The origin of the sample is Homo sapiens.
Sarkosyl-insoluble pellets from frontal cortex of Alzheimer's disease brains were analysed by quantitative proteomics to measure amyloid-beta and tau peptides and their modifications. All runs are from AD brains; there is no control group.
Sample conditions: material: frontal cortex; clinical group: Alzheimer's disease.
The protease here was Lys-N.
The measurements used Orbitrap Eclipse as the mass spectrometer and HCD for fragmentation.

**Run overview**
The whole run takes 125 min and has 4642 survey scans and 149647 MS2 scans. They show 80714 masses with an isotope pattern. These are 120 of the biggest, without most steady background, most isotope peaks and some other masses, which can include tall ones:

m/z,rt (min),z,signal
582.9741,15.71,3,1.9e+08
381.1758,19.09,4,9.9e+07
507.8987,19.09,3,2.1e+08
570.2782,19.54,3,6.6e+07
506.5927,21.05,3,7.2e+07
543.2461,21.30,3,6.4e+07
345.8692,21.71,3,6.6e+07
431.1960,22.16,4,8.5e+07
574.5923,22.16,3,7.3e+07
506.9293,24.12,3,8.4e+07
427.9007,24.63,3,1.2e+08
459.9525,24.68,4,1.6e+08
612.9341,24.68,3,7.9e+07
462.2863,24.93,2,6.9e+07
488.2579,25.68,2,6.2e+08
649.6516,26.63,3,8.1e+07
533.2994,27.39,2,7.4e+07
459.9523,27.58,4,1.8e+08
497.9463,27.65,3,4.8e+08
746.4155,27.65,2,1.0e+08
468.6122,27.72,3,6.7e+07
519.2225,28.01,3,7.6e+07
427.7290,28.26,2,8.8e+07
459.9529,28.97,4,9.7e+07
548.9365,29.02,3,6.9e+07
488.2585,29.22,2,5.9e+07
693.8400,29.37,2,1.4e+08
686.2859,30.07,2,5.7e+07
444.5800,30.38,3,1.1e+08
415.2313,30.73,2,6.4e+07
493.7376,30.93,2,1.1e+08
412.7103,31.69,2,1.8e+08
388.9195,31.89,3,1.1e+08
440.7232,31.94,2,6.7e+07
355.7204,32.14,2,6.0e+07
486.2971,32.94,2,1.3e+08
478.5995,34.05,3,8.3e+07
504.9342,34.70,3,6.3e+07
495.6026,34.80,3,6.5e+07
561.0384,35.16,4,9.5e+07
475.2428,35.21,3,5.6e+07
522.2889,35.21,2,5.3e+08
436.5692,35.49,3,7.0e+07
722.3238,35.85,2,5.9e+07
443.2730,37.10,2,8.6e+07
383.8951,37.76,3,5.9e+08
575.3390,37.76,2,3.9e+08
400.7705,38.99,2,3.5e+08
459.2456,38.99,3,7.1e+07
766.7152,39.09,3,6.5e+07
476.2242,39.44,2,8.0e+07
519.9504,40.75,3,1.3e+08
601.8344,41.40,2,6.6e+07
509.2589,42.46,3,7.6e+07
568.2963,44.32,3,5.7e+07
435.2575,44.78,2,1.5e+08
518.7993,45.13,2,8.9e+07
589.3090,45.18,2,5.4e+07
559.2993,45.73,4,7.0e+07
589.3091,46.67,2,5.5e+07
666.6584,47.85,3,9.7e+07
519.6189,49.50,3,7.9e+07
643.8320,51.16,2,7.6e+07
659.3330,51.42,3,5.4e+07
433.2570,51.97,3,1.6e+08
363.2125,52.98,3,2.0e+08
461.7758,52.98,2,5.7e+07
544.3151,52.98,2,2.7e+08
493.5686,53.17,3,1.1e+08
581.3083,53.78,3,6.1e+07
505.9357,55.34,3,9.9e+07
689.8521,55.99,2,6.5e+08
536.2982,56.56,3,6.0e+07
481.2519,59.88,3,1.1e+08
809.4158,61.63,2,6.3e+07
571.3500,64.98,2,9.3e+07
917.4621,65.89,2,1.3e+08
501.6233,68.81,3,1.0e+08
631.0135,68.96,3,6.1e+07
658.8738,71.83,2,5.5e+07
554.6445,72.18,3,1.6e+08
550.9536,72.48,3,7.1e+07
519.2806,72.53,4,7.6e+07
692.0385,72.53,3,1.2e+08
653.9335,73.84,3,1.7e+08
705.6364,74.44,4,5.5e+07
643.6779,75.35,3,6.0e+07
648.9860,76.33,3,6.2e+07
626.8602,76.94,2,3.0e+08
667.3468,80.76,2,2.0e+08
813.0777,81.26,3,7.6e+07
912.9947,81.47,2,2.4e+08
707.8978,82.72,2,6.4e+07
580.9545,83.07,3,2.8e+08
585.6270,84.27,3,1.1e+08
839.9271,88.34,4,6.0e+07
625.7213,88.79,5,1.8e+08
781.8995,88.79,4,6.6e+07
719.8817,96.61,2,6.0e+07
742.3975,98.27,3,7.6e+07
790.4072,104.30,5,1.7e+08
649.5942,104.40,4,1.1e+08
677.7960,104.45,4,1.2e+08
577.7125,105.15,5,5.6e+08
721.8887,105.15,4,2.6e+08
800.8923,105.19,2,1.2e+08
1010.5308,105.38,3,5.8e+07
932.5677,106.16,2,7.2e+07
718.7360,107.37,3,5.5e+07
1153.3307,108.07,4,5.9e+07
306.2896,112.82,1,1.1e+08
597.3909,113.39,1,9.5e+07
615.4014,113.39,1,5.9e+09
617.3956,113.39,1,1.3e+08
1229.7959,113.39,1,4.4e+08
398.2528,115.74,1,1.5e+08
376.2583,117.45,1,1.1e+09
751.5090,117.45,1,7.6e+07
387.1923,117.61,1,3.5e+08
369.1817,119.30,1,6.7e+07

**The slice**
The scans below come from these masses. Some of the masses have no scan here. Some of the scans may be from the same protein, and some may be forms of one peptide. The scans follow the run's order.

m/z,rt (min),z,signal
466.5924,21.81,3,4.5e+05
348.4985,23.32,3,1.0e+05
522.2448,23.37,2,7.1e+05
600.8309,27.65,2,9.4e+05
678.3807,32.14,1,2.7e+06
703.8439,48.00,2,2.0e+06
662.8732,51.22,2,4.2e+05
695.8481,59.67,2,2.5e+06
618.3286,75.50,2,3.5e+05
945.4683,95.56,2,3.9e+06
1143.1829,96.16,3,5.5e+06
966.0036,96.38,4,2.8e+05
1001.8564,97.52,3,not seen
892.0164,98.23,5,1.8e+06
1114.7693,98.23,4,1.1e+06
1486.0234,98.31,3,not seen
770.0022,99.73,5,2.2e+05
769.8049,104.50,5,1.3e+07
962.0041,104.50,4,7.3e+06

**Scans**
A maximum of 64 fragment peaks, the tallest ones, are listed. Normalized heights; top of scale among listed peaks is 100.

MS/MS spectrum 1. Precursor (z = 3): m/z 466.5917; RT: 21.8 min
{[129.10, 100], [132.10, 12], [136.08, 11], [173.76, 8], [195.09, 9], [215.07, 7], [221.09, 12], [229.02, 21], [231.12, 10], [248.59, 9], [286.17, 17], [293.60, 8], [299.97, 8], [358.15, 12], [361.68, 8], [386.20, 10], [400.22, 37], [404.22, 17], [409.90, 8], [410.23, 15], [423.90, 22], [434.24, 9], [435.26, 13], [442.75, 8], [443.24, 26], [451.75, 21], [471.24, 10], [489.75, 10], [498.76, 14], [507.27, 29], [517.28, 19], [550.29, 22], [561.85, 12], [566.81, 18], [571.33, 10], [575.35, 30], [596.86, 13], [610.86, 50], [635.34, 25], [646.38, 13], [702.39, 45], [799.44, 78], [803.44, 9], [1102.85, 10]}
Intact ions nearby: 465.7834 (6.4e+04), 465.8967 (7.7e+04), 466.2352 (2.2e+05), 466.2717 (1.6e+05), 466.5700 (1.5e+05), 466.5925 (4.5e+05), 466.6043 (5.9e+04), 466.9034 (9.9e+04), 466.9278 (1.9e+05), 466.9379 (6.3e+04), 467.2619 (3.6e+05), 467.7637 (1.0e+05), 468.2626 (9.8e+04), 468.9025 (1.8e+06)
Candidate peptides:
  KHGYIPGKNRDL (0.99)
From: Coronin-1C (CORO1C, Q9ULV4)
Identified fragments:
y1+ 132.10
imm. Y 136.08
int. HGY 358.15
y3-NH3+ 386.20
y7++ 400.22
y11+++ 423.90
int. HGYI 471.24
b9-NH3++ 489.75
y4+ 517.28
y10++ 566.81
y11++ 635.34
y6+ 702.39
y7+ 799.44

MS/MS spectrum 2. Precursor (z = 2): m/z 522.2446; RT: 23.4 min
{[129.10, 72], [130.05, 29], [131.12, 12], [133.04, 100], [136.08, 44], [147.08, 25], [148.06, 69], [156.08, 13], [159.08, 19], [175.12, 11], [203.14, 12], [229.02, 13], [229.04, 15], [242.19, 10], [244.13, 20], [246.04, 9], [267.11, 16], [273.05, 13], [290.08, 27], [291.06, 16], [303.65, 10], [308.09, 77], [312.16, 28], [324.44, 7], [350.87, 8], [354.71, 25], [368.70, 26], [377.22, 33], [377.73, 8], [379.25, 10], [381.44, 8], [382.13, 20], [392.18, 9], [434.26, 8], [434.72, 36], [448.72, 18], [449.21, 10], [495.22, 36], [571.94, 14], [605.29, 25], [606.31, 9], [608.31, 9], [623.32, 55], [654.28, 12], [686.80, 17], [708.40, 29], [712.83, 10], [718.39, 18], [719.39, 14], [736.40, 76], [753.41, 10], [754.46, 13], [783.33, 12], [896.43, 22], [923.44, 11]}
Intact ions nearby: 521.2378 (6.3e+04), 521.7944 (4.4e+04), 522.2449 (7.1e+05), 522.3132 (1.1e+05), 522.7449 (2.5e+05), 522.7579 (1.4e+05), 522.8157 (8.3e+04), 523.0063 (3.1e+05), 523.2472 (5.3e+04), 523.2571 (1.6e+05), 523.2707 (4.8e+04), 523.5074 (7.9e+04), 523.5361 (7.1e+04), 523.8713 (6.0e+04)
Candidate peptides:
  KLHEDLC[+57.0215]E (0.99)
From: Leucine-rich repeat-containing protein 47 (LRRC47, Q8N1G4)
Identified fragments:
y1-H2O+ 130.05
imm. C(cam) 133.04
y1+ 148.06
b2+ 242.19
y2-H2O+ 290.08
b5-NH3++ 303.65
y2+ 308.09
b5++ 312.16
b6++ 368.70
b3+ 379.25
int. HED 382.13
b7++ 448.72
int. LHED 495.22
b5-H2O+ 605.29
b5+ 623.32
a6+ 708.40
b6-H2O+ 718.39
b6+ 736.40
b7+ 896.43

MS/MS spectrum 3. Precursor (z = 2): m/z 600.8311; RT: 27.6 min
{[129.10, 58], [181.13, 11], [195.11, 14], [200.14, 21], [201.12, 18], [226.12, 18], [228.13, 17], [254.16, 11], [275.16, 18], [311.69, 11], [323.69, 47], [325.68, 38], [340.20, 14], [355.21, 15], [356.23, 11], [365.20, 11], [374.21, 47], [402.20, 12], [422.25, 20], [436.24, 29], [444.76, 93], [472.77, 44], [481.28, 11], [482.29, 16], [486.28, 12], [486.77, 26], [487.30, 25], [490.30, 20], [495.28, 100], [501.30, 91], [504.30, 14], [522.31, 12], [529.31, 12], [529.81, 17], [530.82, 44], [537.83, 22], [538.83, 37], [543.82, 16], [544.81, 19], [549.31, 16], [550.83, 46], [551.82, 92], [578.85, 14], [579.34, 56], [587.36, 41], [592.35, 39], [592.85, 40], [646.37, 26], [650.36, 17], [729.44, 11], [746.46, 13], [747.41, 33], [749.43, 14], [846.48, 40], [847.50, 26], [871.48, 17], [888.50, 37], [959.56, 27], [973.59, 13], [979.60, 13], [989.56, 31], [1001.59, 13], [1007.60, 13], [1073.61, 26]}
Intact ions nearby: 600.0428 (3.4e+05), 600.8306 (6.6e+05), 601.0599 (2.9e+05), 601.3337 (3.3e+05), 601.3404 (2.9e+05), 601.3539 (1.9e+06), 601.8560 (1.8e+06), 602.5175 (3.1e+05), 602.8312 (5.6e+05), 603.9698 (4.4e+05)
Candidate peptides:
  KNILDSKPTAN (0.60)
From: Coronin-1C (CORO1C, Q9ULV4), if the peptide is right
Identified fragments:
b2-NH3+ 226.12
b3+ 356.23
y4+ 402.20

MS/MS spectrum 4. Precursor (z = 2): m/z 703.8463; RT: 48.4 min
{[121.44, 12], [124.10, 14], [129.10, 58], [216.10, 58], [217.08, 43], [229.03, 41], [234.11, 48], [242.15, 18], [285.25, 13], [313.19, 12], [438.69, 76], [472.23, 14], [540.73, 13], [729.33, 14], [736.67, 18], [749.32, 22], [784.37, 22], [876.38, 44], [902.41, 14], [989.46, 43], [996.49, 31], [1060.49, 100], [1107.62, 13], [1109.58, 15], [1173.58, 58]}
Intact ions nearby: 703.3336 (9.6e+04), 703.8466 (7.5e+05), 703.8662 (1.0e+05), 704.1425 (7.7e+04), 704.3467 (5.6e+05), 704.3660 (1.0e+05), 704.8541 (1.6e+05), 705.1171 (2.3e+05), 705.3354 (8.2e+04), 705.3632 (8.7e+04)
Candidate peptides:
  KEVDEQM[+15.9949]LAIQS (0.99)
From: Tubulin beta-3 chain (TUBB3, Q13509) (or a close relative)
Identified fragments:
y2-H2O+ 216.10
y2-NH3+ 217.08
y2+ 234.11
int. IQ 242.15
int. AIQ 313.19
b7++ 438.69
b4+ 472.23
b6+ 729.33
b7+ 876.38
b8+ 989.46
b9-CH4SO+ 996.49
b9+ 1060.49
b10-CH4SO+ 1109.58
b10+ 1173.58

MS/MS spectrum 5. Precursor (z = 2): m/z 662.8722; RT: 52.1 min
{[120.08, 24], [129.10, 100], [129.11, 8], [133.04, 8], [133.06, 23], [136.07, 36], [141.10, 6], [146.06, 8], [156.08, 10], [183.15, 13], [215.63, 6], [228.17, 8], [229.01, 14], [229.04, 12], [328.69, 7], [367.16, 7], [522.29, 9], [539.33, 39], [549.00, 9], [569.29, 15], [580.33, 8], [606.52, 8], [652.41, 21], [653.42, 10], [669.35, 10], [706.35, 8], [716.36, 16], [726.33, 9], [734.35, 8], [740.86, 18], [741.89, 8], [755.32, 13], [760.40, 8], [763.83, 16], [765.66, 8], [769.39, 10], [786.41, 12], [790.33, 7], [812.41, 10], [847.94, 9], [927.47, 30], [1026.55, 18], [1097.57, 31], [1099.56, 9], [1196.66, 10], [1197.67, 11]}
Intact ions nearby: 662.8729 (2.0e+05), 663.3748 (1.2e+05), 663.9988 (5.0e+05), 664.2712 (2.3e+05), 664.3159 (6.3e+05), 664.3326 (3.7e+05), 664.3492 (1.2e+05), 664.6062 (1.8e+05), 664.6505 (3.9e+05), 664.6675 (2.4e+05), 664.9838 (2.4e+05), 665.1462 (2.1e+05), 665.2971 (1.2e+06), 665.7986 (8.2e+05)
Candidate peptides:
  KVAVC[+57.0215]DIPPRGL (0.99)
From: Tubulin beta-3 chain (TUBB3, Q13509) (or a close relative)
Identified fragments:
imm. R 129.11
imm. C(cam) 133.04
b2+ 228.17
y5-NH3+ 522.29
y5+ 539.33
y6+ 652.41
b7-NH3+ 769.39
b7+ 786.41
y8+ 927.47
y9+ 1026.55
y10+ 1097.57
y11+ 1196.66

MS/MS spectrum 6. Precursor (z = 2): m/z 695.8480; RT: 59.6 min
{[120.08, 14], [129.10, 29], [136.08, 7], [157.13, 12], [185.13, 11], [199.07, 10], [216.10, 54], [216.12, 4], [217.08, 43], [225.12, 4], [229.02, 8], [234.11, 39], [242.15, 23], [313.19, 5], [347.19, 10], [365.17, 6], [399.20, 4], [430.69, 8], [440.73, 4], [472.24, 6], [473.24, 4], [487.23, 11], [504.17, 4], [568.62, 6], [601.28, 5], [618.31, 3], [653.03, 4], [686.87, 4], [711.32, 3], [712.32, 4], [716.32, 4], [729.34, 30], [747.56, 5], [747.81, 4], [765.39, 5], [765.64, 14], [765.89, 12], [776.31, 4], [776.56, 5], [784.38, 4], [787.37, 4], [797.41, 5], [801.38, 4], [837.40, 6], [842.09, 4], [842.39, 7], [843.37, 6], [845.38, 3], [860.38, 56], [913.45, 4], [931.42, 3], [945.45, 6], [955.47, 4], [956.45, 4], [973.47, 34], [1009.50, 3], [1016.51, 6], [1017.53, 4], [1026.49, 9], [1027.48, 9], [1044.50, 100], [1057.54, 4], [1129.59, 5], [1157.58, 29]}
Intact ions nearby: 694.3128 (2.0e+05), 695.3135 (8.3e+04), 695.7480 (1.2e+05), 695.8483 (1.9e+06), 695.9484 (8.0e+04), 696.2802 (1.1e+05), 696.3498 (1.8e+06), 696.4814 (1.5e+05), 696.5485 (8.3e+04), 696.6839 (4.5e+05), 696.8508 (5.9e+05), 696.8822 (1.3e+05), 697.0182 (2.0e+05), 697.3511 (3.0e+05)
Relative to scan 4, the neutral mass is about 16.00 Da lighter. Shared peaks include scan 4's b4+, b6+ and y2+. Shifted by that mass, divided by the ion's charge: scan 4's b7+ to 860.38, b7++ to 430.69, b8+ to 973.47, b9+ to 1044.50, b10+ to 1157.58.
Candidate peptides:
  KEVDEQMLAIQS (0.99)
From: Tubulin beta-3 chain (TUBB3, Q13509) (or a close relative)
Identified fragments:
int. LA-CO 157.13
int. LA 185.13
y2-H2O+ 216.10
y2-NH3+ 217.08
y2+ 234.11
int. IQ 242.15
int. AIQ 313.19
y3+ 347.19
b6++ 365.17
b7++ 430.69
b4+ 472.24
b8++ 487.23
int. DEQM 504.17
b5+ 601.28
b6-H2O+ 711.32
b6-NH3+ 712.32
b6+ 729.34
b7+ 860.38
b8+ 973.47
a9+ 1016.51
b9-H2O+ 1026.49
b9-NH3+ 1027.48
b9+ 1044.50
a10+ 1129.59
b10+ 1157.58

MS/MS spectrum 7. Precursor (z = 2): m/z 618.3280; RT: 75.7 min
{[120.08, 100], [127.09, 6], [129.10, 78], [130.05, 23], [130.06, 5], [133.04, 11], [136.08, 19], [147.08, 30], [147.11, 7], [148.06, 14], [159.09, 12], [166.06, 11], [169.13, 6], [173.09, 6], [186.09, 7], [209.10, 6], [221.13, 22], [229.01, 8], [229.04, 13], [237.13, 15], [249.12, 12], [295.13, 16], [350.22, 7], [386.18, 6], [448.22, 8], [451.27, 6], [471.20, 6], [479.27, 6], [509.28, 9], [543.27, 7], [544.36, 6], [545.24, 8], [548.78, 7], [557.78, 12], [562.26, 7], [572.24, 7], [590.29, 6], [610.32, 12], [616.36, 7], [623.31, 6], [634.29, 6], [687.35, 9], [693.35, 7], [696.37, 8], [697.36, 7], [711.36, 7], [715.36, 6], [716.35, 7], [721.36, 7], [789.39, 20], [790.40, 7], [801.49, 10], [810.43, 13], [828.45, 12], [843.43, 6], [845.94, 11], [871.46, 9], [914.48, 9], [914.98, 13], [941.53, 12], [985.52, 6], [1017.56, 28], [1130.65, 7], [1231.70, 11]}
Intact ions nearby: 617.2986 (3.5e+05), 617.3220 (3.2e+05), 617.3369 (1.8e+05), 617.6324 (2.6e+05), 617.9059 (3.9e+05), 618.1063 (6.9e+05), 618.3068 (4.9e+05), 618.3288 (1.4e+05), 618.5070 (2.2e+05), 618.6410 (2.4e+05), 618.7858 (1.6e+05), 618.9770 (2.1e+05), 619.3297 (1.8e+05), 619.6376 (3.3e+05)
Candidate peptides:
  KELEQSLLFE (0.90)
From: CAP-Gly domain-containing linker protein 1 (CLIP1, P30622)
Identified fragments:
imm. F 120.08
y1-H2O+ 130.05
y1+ 148.06
y2+ 295.13
b5-H2O+ 610.32
b6+ 715.36
b7-H2O+ 810.43
b7+ 828.45
b8+ 941.53

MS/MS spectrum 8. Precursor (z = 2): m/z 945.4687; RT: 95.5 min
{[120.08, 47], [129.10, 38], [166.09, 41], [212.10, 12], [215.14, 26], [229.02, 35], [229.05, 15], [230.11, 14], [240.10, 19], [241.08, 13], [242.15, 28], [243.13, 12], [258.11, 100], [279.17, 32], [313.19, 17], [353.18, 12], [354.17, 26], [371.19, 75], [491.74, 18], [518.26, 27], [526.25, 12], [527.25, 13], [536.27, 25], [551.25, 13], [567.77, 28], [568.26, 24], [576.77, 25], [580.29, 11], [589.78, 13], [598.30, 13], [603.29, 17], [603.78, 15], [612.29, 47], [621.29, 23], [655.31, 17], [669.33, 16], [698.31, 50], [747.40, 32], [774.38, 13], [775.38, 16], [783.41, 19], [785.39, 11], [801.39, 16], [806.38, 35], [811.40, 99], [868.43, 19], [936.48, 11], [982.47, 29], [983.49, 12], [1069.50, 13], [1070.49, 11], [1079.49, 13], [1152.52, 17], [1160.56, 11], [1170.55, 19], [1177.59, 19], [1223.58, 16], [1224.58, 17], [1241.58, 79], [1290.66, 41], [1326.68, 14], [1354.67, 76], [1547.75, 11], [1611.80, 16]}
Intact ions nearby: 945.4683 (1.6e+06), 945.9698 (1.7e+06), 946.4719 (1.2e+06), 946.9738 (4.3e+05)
Candidate peptides:
  KM[+15.9949]SSTFIGNSTAIQELF (0.99)
From: Tubulin beta-3 chain (TUBB3, Q13509)
Identified fragments:
imm. F 120.08
y1+ 166.09
int. QE-CO 230.11
int. QE-H2O 240.10
int. IQ 242.15
int. QE 258.11
y2+ 279.17
int. AIQ 313.19
int. IQE-H2O 353.18
int. IQE 371.19
b9++ 491.74
y4-H2O+ 518.26
b10-H2O++ 526.25
y4+ 536.27
b5+ 551.25
b11-H2O++ 576.77
b12-H2O++ 612.29
b12++ 621.29
b13-NH3++ 669.33
b6+ 698.31
b7-CH4SO+ 747.40
a7+ 783.41
b15++ 806.38
b7+ 811.40
b8+ 868.43
prec-H2O++ 936.48
b9+ 982.47
b10+ 1069.50
b11-H2O+ 1152.52
b11+ 1170.55
b12-CH4SO+ 1177.59
b12-H2O+ 1223.58
b12-NH3+ 1224.58
b12+ 1241.58
b13+ 1354.67
b15+ 1611.80

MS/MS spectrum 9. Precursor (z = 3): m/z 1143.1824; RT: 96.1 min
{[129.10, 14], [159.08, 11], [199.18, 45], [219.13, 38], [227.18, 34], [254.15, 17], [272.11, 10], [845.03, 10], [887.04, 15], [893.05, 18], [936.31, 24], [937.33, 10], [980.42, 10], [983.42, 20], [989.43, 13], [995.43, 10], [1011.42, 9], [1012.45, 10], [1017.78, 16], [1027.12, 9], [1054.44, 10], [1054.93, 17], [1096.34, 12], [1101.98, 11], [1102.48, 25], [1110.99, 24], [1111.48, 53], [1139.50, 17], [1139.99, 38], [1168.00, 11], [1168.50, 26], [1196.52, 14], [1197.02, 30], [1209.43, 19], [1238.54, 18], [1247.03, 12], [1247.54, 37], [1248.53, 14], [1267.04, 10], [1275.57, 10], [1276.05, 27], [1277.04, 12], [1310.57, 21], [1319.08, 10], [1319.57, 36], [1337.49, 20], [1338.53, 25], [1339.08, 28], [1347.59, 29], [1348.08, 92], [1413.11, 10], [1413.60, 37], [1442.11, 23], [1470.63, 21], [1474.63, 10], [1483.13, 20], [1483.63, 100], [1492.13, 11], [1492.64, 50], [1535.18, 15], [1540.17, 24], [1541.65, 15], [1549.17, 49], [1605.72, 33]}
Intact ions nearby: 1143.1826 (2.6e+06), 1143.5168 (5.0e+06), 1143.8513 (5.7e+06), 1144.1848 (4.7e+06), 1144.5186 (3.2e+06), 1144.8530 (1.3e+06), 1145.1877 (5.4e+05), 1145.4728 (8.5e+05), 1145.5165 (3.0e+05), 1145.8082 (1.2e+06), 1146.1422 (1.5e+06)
Candidate peptides:
  KEC[+57.0215]ENC[+57.0215]DC[+57.0215]LQGFQLTHSLGGGTGSGMGTLLIS (0.90)
From: Tubulin beta-3 chain (TUBB3, Q13509)
Identified fragments:
y2+ 219.13
b7+ 936.31
b17++ 1054.44
b17++ isotope 1054.93
b8+ 1096.34
b18-H2O++ 1101.98
b18-NH3++ 1102.48
b18++ 1110.99
b19++ 1139.50
b20++ 1168.00
b20++ isotope 1168.50
b21++ 1196.52
b21++ isotope 1197.02
b9+ 1209.43
b22-NH3++ 1238.54
b22++ 1247.03
b23-NH3++ 1267.04
b24-NH3++ 1310.57
b24++ 1319.08
b10+ 1337.49
b25-NH3++ 1339.08
b25++ 1347.59
b26++ 1413.11
b28-H2O++ 1483.13
b28-NH3++ 1483.63
b28++ 1492.13
b29-NH3++ 1540.17

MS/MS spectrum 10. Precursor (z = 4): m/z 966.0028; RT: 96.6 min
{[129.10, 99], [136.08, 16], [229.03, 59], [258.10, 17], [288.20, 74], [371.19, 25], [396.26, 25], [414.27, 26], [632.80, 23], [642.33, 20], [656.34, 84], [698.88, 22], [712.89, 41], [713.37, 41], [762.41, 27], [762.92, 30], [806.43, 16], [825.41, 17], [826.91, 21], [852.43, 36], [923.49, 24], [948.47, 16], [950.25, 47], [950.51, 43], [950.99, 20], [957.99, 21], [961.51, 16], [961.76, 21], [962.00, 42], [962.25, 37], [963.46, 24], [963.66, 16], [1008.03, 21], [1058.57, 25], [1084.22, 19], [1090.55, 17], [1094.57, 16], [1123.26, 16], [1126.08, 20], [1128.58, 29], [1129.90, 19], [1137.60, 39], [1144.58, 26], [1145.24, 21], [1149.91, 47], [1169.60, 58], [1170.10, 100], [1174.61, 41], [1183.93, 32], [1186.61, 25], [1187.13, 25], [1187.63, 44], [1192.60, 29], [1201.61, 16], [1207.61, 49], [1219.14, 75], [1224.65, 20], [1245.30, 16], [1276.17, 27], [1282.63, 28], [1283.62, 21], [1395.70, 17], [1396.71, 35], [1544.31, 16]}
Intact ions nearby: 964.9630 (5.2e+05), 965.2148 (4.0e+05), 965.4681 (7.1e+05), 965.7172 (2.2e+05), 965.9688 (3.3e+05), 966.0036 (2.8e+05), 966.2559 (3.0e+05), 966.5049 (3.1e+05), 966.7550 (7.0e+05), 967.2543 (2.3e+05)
Candidate peptides:
  KLATPTYGDLNHLVSATM[+15.9949]SGVTTSLRFPGQLNADLR (0.90)
From: Tubulin beta-3 chain (TUBB3, Q13509)
Identified fragments:
imm. Y 136.08
y2+ 288.20
int. ATPT 371.19
b4-H2O+ 396.26
b4+ 414.27
b12++ 656.34
b13++ 712.89
b14++ 762.41
b14++ isotope 762.92
y18-NH3++ 957.99
prec-H2O++++ 961.51
prec-NH3++++ 961.76
y20-CH4SO++ 1058.57
y20++ 1090.55
y21++ 1126.08
b22-H2O++ 1128.58
b32+++ 1129.90
y22-CH4SO++ 1137.60
y32+++ 1149.91
y22++ 1169.60
y22++ isotope 1170.10
b11+ 1174.61
y23-CH4SO++ 1187.13
y23-CH4SO++ isotope 1187.63
y23++ 1219.14

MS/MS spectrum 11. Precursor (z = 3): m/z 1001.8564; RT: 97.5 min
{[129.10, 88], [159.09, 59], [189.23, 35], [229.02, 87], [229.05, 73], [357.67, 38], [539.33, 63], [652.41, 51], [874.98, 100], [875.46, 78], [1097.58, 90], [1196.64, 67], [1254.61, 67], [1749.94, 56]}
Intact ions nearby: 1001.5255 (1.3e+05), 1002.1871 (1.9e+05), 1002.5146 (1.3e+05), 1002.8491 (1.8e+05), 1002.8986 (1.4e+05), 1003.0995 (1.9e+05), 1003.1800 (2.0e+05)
Candidate peptides:
  KNSSYFVEWIPNNVKVAVC[+57.0215]DIPPRGL selected as M+1 (0.45)
  KNSSYFVEWIPNN[+0.9840]VKVAVC[+57.0215]DIPPRGL (0.10)
  KNSSYFVEWIPN[+0.9840]NVKVAVC[+57.0215]DIPPRGL (0.05)
A deamidated peptide is hard to tell from a heavier isotope of the unmodified one.
From: Tubulin beta-3 chain (TUBB3, Q13509) (or a close relative), if the peptide is right
Identified fragments, taking the likeliest candidate:
imm. W 159.09
y5+ 539.33
y6+ 652.41
y16++ 874.98
y10+ 1097.58
y11+ 1196.64
b10+ 1254.61

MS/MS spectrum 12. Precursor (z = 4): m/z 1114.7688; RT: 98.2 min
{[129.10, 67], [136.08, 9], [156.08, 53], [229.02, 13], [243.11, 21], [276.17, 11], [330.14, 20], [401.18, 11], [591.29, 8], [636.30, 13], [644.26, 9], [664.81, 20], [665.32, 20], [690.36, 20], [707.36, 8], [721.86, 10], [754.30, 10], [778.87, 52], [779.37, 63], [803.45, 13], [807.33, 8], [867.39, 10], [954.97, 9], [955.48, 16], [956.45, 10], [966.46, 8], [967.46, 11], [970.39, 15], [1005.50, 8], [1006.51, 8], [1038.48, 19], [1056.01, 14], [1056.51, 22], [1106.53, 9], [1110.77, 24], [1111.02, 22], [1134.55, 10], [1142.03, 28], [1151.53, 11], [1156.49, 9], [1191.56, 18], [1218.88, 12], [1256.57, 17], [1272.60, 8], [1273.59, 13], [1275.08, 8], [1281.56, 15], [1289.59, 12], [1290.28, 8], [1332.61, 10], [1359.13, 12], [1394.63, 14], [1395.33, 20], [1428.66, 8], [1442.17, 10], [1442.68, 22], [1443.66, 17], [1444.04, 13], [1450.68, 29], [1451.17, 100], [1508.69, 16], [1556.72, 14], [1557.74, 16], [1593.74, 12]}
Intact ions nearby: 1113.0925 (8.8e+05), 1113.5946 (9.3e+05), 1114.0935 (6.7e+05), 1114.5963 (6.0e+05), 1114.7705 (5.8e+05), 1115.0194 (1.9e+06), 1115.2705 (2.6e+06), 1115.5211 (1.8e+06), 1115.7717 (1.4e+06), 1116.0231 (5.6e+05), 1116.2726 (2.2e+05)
Candidate peptides:
  KFWEVISDEHGIDPSGNYVGDSDLQLERISVYYNEASSH (0.99)
From: Tubulin beta-3 chain (TUBB3, Q13509)
Identified fragments:
imm. Y 136.08
y1+ 156.08
y2+ 243.11
b2+ 276.17
y3+ 330.14
y4+ 401.18
b4+ 591.29
b10++ 636.30
y6+ 644.26
b11++ 664.81
b11++ isotope 665.32
b5+ 690.36
b13++ 778.87
b13++ isotope 779.37
b6+ 803.45
y7+ 807.33
y16++ 954.97
y16++ isotope 955.48
b17++ 956.45
y26+++ 967.46
y8+ 970.39
b8+ 1005.50
b8+ isotope 1006.51
y18++ 1056.01
y18++ isotope 1056.51
b9+ 1134.55
y20++ 1142.03
y10+ 1156.49
y21++ 1191.56
y26-NH3++ 1442.17
b26-H2O++ 1442.68
y26++ 1450.68
b13+ 1556.72

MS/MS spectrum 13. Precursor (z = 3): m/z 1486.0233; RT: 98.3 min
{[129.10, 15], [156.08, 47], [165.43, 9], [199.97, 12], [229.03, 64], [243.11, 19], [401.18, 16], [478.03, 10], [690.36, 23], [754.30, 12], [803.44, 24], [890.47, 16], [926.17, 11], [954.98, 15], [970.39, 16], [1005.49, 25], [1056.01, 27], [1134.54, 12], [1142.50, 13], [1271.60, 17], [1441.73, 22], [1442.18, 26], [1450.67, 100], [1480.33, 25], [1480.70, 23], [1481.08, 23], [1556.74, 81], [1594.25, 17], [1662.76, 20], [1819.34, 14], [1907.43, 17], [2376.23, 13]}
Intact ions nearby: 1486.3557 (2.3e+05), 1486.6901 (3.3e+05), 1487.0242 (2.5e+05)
The same neutral mass as scan 12, in a different charge state and at about the same time. Recurring here: that scan's b13+, y1+, y2+, y4+, y8+, y16++, y18++ and y26++.
Candidate peptides:
  KFWEVISDEHGIDPSGNYVGDSDLQLERISVYYNEASSH (0.90)
From: Tubulin beta-3 chain (TUBB3, Q13509)
Identified fragments:
y1+ 156.08
y2+ 243.11
y4+ 401.18
b5+ 690.36
b6+ 803.44
b7+ 890.47
y16++ 954.98
y8+ 970.39
b8+ 1005.49
y18++ 1056.01
b9+ 1134.54
b10+ 1271.60
b12+ 1441.73
y26-NH3++ 1442.18
y26++ 1450.67
prec-NH3+++ 1480.33
b13+ 1556.74
b28++ 1594.25

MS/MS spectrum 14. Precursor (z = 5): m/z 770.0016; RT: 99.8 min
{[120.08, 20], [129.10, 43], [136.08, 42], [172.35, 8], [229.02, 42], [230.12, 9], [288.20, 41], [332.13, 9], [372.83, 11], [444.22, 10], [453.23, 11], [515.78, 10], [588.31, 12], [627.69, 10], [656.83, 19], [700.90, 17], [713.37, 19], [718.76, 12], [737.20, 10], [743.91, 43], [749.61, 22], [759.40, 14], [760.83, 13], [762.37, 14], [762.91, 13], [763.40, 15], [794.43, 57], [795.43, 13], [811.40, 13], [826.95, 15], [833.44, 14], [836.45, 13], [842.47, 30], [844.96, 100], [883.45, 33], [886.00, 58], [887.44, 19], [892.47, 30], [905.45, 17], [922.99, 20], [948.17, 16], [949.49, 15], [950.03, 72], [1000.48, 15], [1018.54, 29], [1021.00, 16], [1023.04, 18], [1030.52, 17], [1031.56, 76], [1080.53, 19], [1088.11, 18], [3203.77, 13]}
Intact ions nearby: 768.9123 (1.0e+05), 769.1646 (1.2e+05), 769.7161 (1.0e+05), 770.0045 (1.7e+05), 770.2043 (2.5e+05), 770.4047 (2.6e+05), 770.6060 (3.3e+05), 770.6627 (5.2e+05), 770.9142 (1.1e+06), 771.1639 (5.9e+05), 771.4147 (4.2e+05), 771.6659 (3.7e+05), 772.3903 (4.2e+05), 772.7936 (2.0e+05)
Candidate peptides:
  KLATPTYGDLN[+0.9840]HLVSATMSGVTTSLRFPGQLNADLR (0.30)
From: Tubulin beta-3 chain (TUBB3, Q13509), if the peptide is right
Identified fragments:
imm. F 120.08
imm. Y 136.08
y2+ 288.20
y5+ 588.31
b12++ 656.83
b13++ 713.37
y13++ 743.91
b14++ 762.91
b14++ isotope 763.40
y14++ 794.43
y15-NH3++ 836.45
y15++ 844.96
b17-H2O++ 883.45
b17++ 892.47
y17++ 922.99
b20-H2O++ 1021.00
y19-H2O++ 1023.04

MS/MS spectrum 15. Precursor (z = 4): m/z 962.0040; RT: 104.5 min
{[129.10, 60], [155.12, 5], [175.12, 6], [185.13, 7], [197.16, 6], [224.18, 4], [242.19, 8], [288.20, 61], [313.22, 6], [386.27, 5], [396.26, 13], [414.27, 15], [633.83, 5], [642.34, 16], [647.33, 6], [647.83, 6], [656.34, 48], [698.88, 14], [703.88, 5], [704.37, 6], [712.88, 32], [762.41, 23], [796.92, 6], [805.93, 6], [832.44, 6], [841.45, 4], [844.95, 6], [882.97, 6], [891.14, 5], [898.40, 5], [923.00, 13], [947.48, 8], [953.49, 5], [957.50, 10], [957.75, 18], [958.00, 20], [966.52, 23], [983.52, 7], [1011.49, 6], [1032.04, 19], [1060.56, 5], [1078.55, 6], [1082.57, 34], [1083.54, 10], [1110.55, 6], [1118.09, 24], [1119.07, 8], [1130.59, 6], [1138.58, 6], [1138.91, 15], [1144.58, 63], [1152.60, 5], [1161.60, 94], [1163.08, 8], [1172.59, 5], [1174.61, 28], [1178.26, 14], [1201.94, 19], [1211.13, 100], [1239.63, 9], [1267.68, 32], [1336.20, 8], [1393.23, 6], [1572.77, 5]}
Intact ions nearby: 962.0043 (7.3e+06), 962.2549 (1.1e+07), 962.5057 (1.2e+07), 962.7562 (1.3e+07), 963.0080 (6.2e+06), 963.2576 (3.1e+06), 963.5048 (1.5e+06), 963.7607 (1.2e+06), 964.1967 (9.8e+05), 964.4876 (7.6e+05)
Relative to scan 10, the neutral mass is about 16.00 Da lighter. Recurring here: that scan's b4+, b11+, b12++, b13++, b14++ and y2+. Shifted by that mass, divided by the ion's charge: scan 10's y20++ to 1082.57, y21++ to 1118.09, y22++ to 1161.60, y23++ to 1211.13, y32+++ to 1144.58.
Candidate peptides:
  KLATPTYGDLNHLVSATMSGVTTSLRFPGQLNADLR (0.99)
From: Tubulin beta-3 chain (TUBB3, Q13509)
Identified fragments:
y1+ 175.12
int. LA 185.13
b2-H2O+ 224.18
b2+ 242.19
y2+ 288.20
b3+ 313.22
a4+ 386.27
b4-H2O+ 396.26
b4+ 414.27
b12-H2O++ 647.33
b12-NH3++ 647.83
b12++ 656.34
b13-H2O++ 703.88
b13-NH3++ 704.37
b13++ 712.88
b14++ 762.41
b15-H2O++ 796.92
b15++ 805.93
b16++ 841.45
y15++ 844.95
b17-H2O++ 882.97
y25+++ 891.14
y17++ 923.00
b9+ 947.48
b18++ 957.50
prec-NH3++++ 957.75
y18-NH3++ 958.00
y18++ 966.52
y9+ 983.52
y19++ 1032.04
b10+ 1060.56
y30+++ 1078.55
y20++ 1082.57
y21++ 1118.09
y10+ 1130.59
y32+++ 1144.58
y22-H2O++ 1152.60
y22++ 1161.60
b11+ 1174.61
y33+++ 1178.26
y34+++ 1201.94
y23++ 1211.13
y35+++ 1239.63
y24++ 1267.68
y25++ 1336.20
y26++ 1393.23

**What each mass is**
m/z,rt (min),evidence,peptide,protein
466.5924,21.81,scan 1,KHGYIPGKNRDL,CORO1C
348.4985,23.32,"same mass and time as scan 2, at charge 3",KLHEDLC[+57.0215]E,LRRC47
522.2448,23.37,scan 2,KLHEDLC[+57.0215]E,LRRC47
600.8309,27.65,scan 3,KNILDSKPTAN (uncertain),"CORO1C, if the peptide is right"
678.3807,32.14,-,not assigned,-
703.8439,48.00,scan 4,KEVDEQM[+15.9949]LAIQS,TUBB3 (or a close relative)
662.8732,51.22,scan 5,KVAVC[+57.0215]DIPPRGL,TUBB3 (or a close relative)
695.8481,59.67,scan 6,KEVDEQMLAIQS,TUBB3 (or a close relative)
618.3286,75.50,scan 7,KELEQSLLFE,CLIP1
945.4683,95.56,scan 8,KM[+15.9949]SSTFIGNSTAIQELF,TUBB3
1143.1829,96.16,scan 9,KEC[+57.0215]ENC[+57.0215]DC[+57.0215]LQGFQLTHSLGGGTGSGMGTLLIS,TUBB3
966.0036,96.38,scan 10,KLATPTYGDLNHLVSATM[+15.9949]SGVTTSLRFPGQLNADLR,TUBB3
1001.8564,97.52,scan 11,KNSSYFVEWIPNNVKVAVC[+57.0215]DIPPRGL selected as M+1 (only a guess),"TUBB3 (or a close relative), if the peptide is right"
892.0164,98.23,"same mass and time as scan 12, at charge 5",KFWEVISDEHGIDPSGNYVGDSDLQLERISVYYNEASSH,TUBB3
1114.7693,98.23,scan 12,KFWEVISDEHGIDPSGNYVGDSDLQLERISVYYNEASSH,TUBB3
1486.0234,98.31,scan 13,KFWEVISDEHGIDPSGNYVGDSDLQLERISVYYNEASSH,TUBB3
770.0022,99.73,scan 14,KLATPTYGDLN[+0.9840]HLVSATMSGVTTSLRFPGQLNADLR (only a guess),"TUBB3, if the peptide is right"
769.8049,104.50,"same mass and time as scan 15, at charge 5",KLATPTYGDLNHLVSATMSGVTTSLRFPGQLNADLR,TUBB3
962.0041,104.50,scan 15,KLATPTYGDLNHLVSATMSGVTTSLRFPGQLNADLR,TUBB3

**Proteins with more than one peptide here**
- Scans 4, 5, 6, 8, 9, 10, 12, 13 and 15: 6 peptides of Tubulin beta-3 chain (TUBB3, Q13509). These scans cover residues 19-57, 122-153, 216-251, 324-335 and 350-378 of its 450 residues. 2 of the peptides could also come from a close relative. Scans 11 and 14 may belong here too.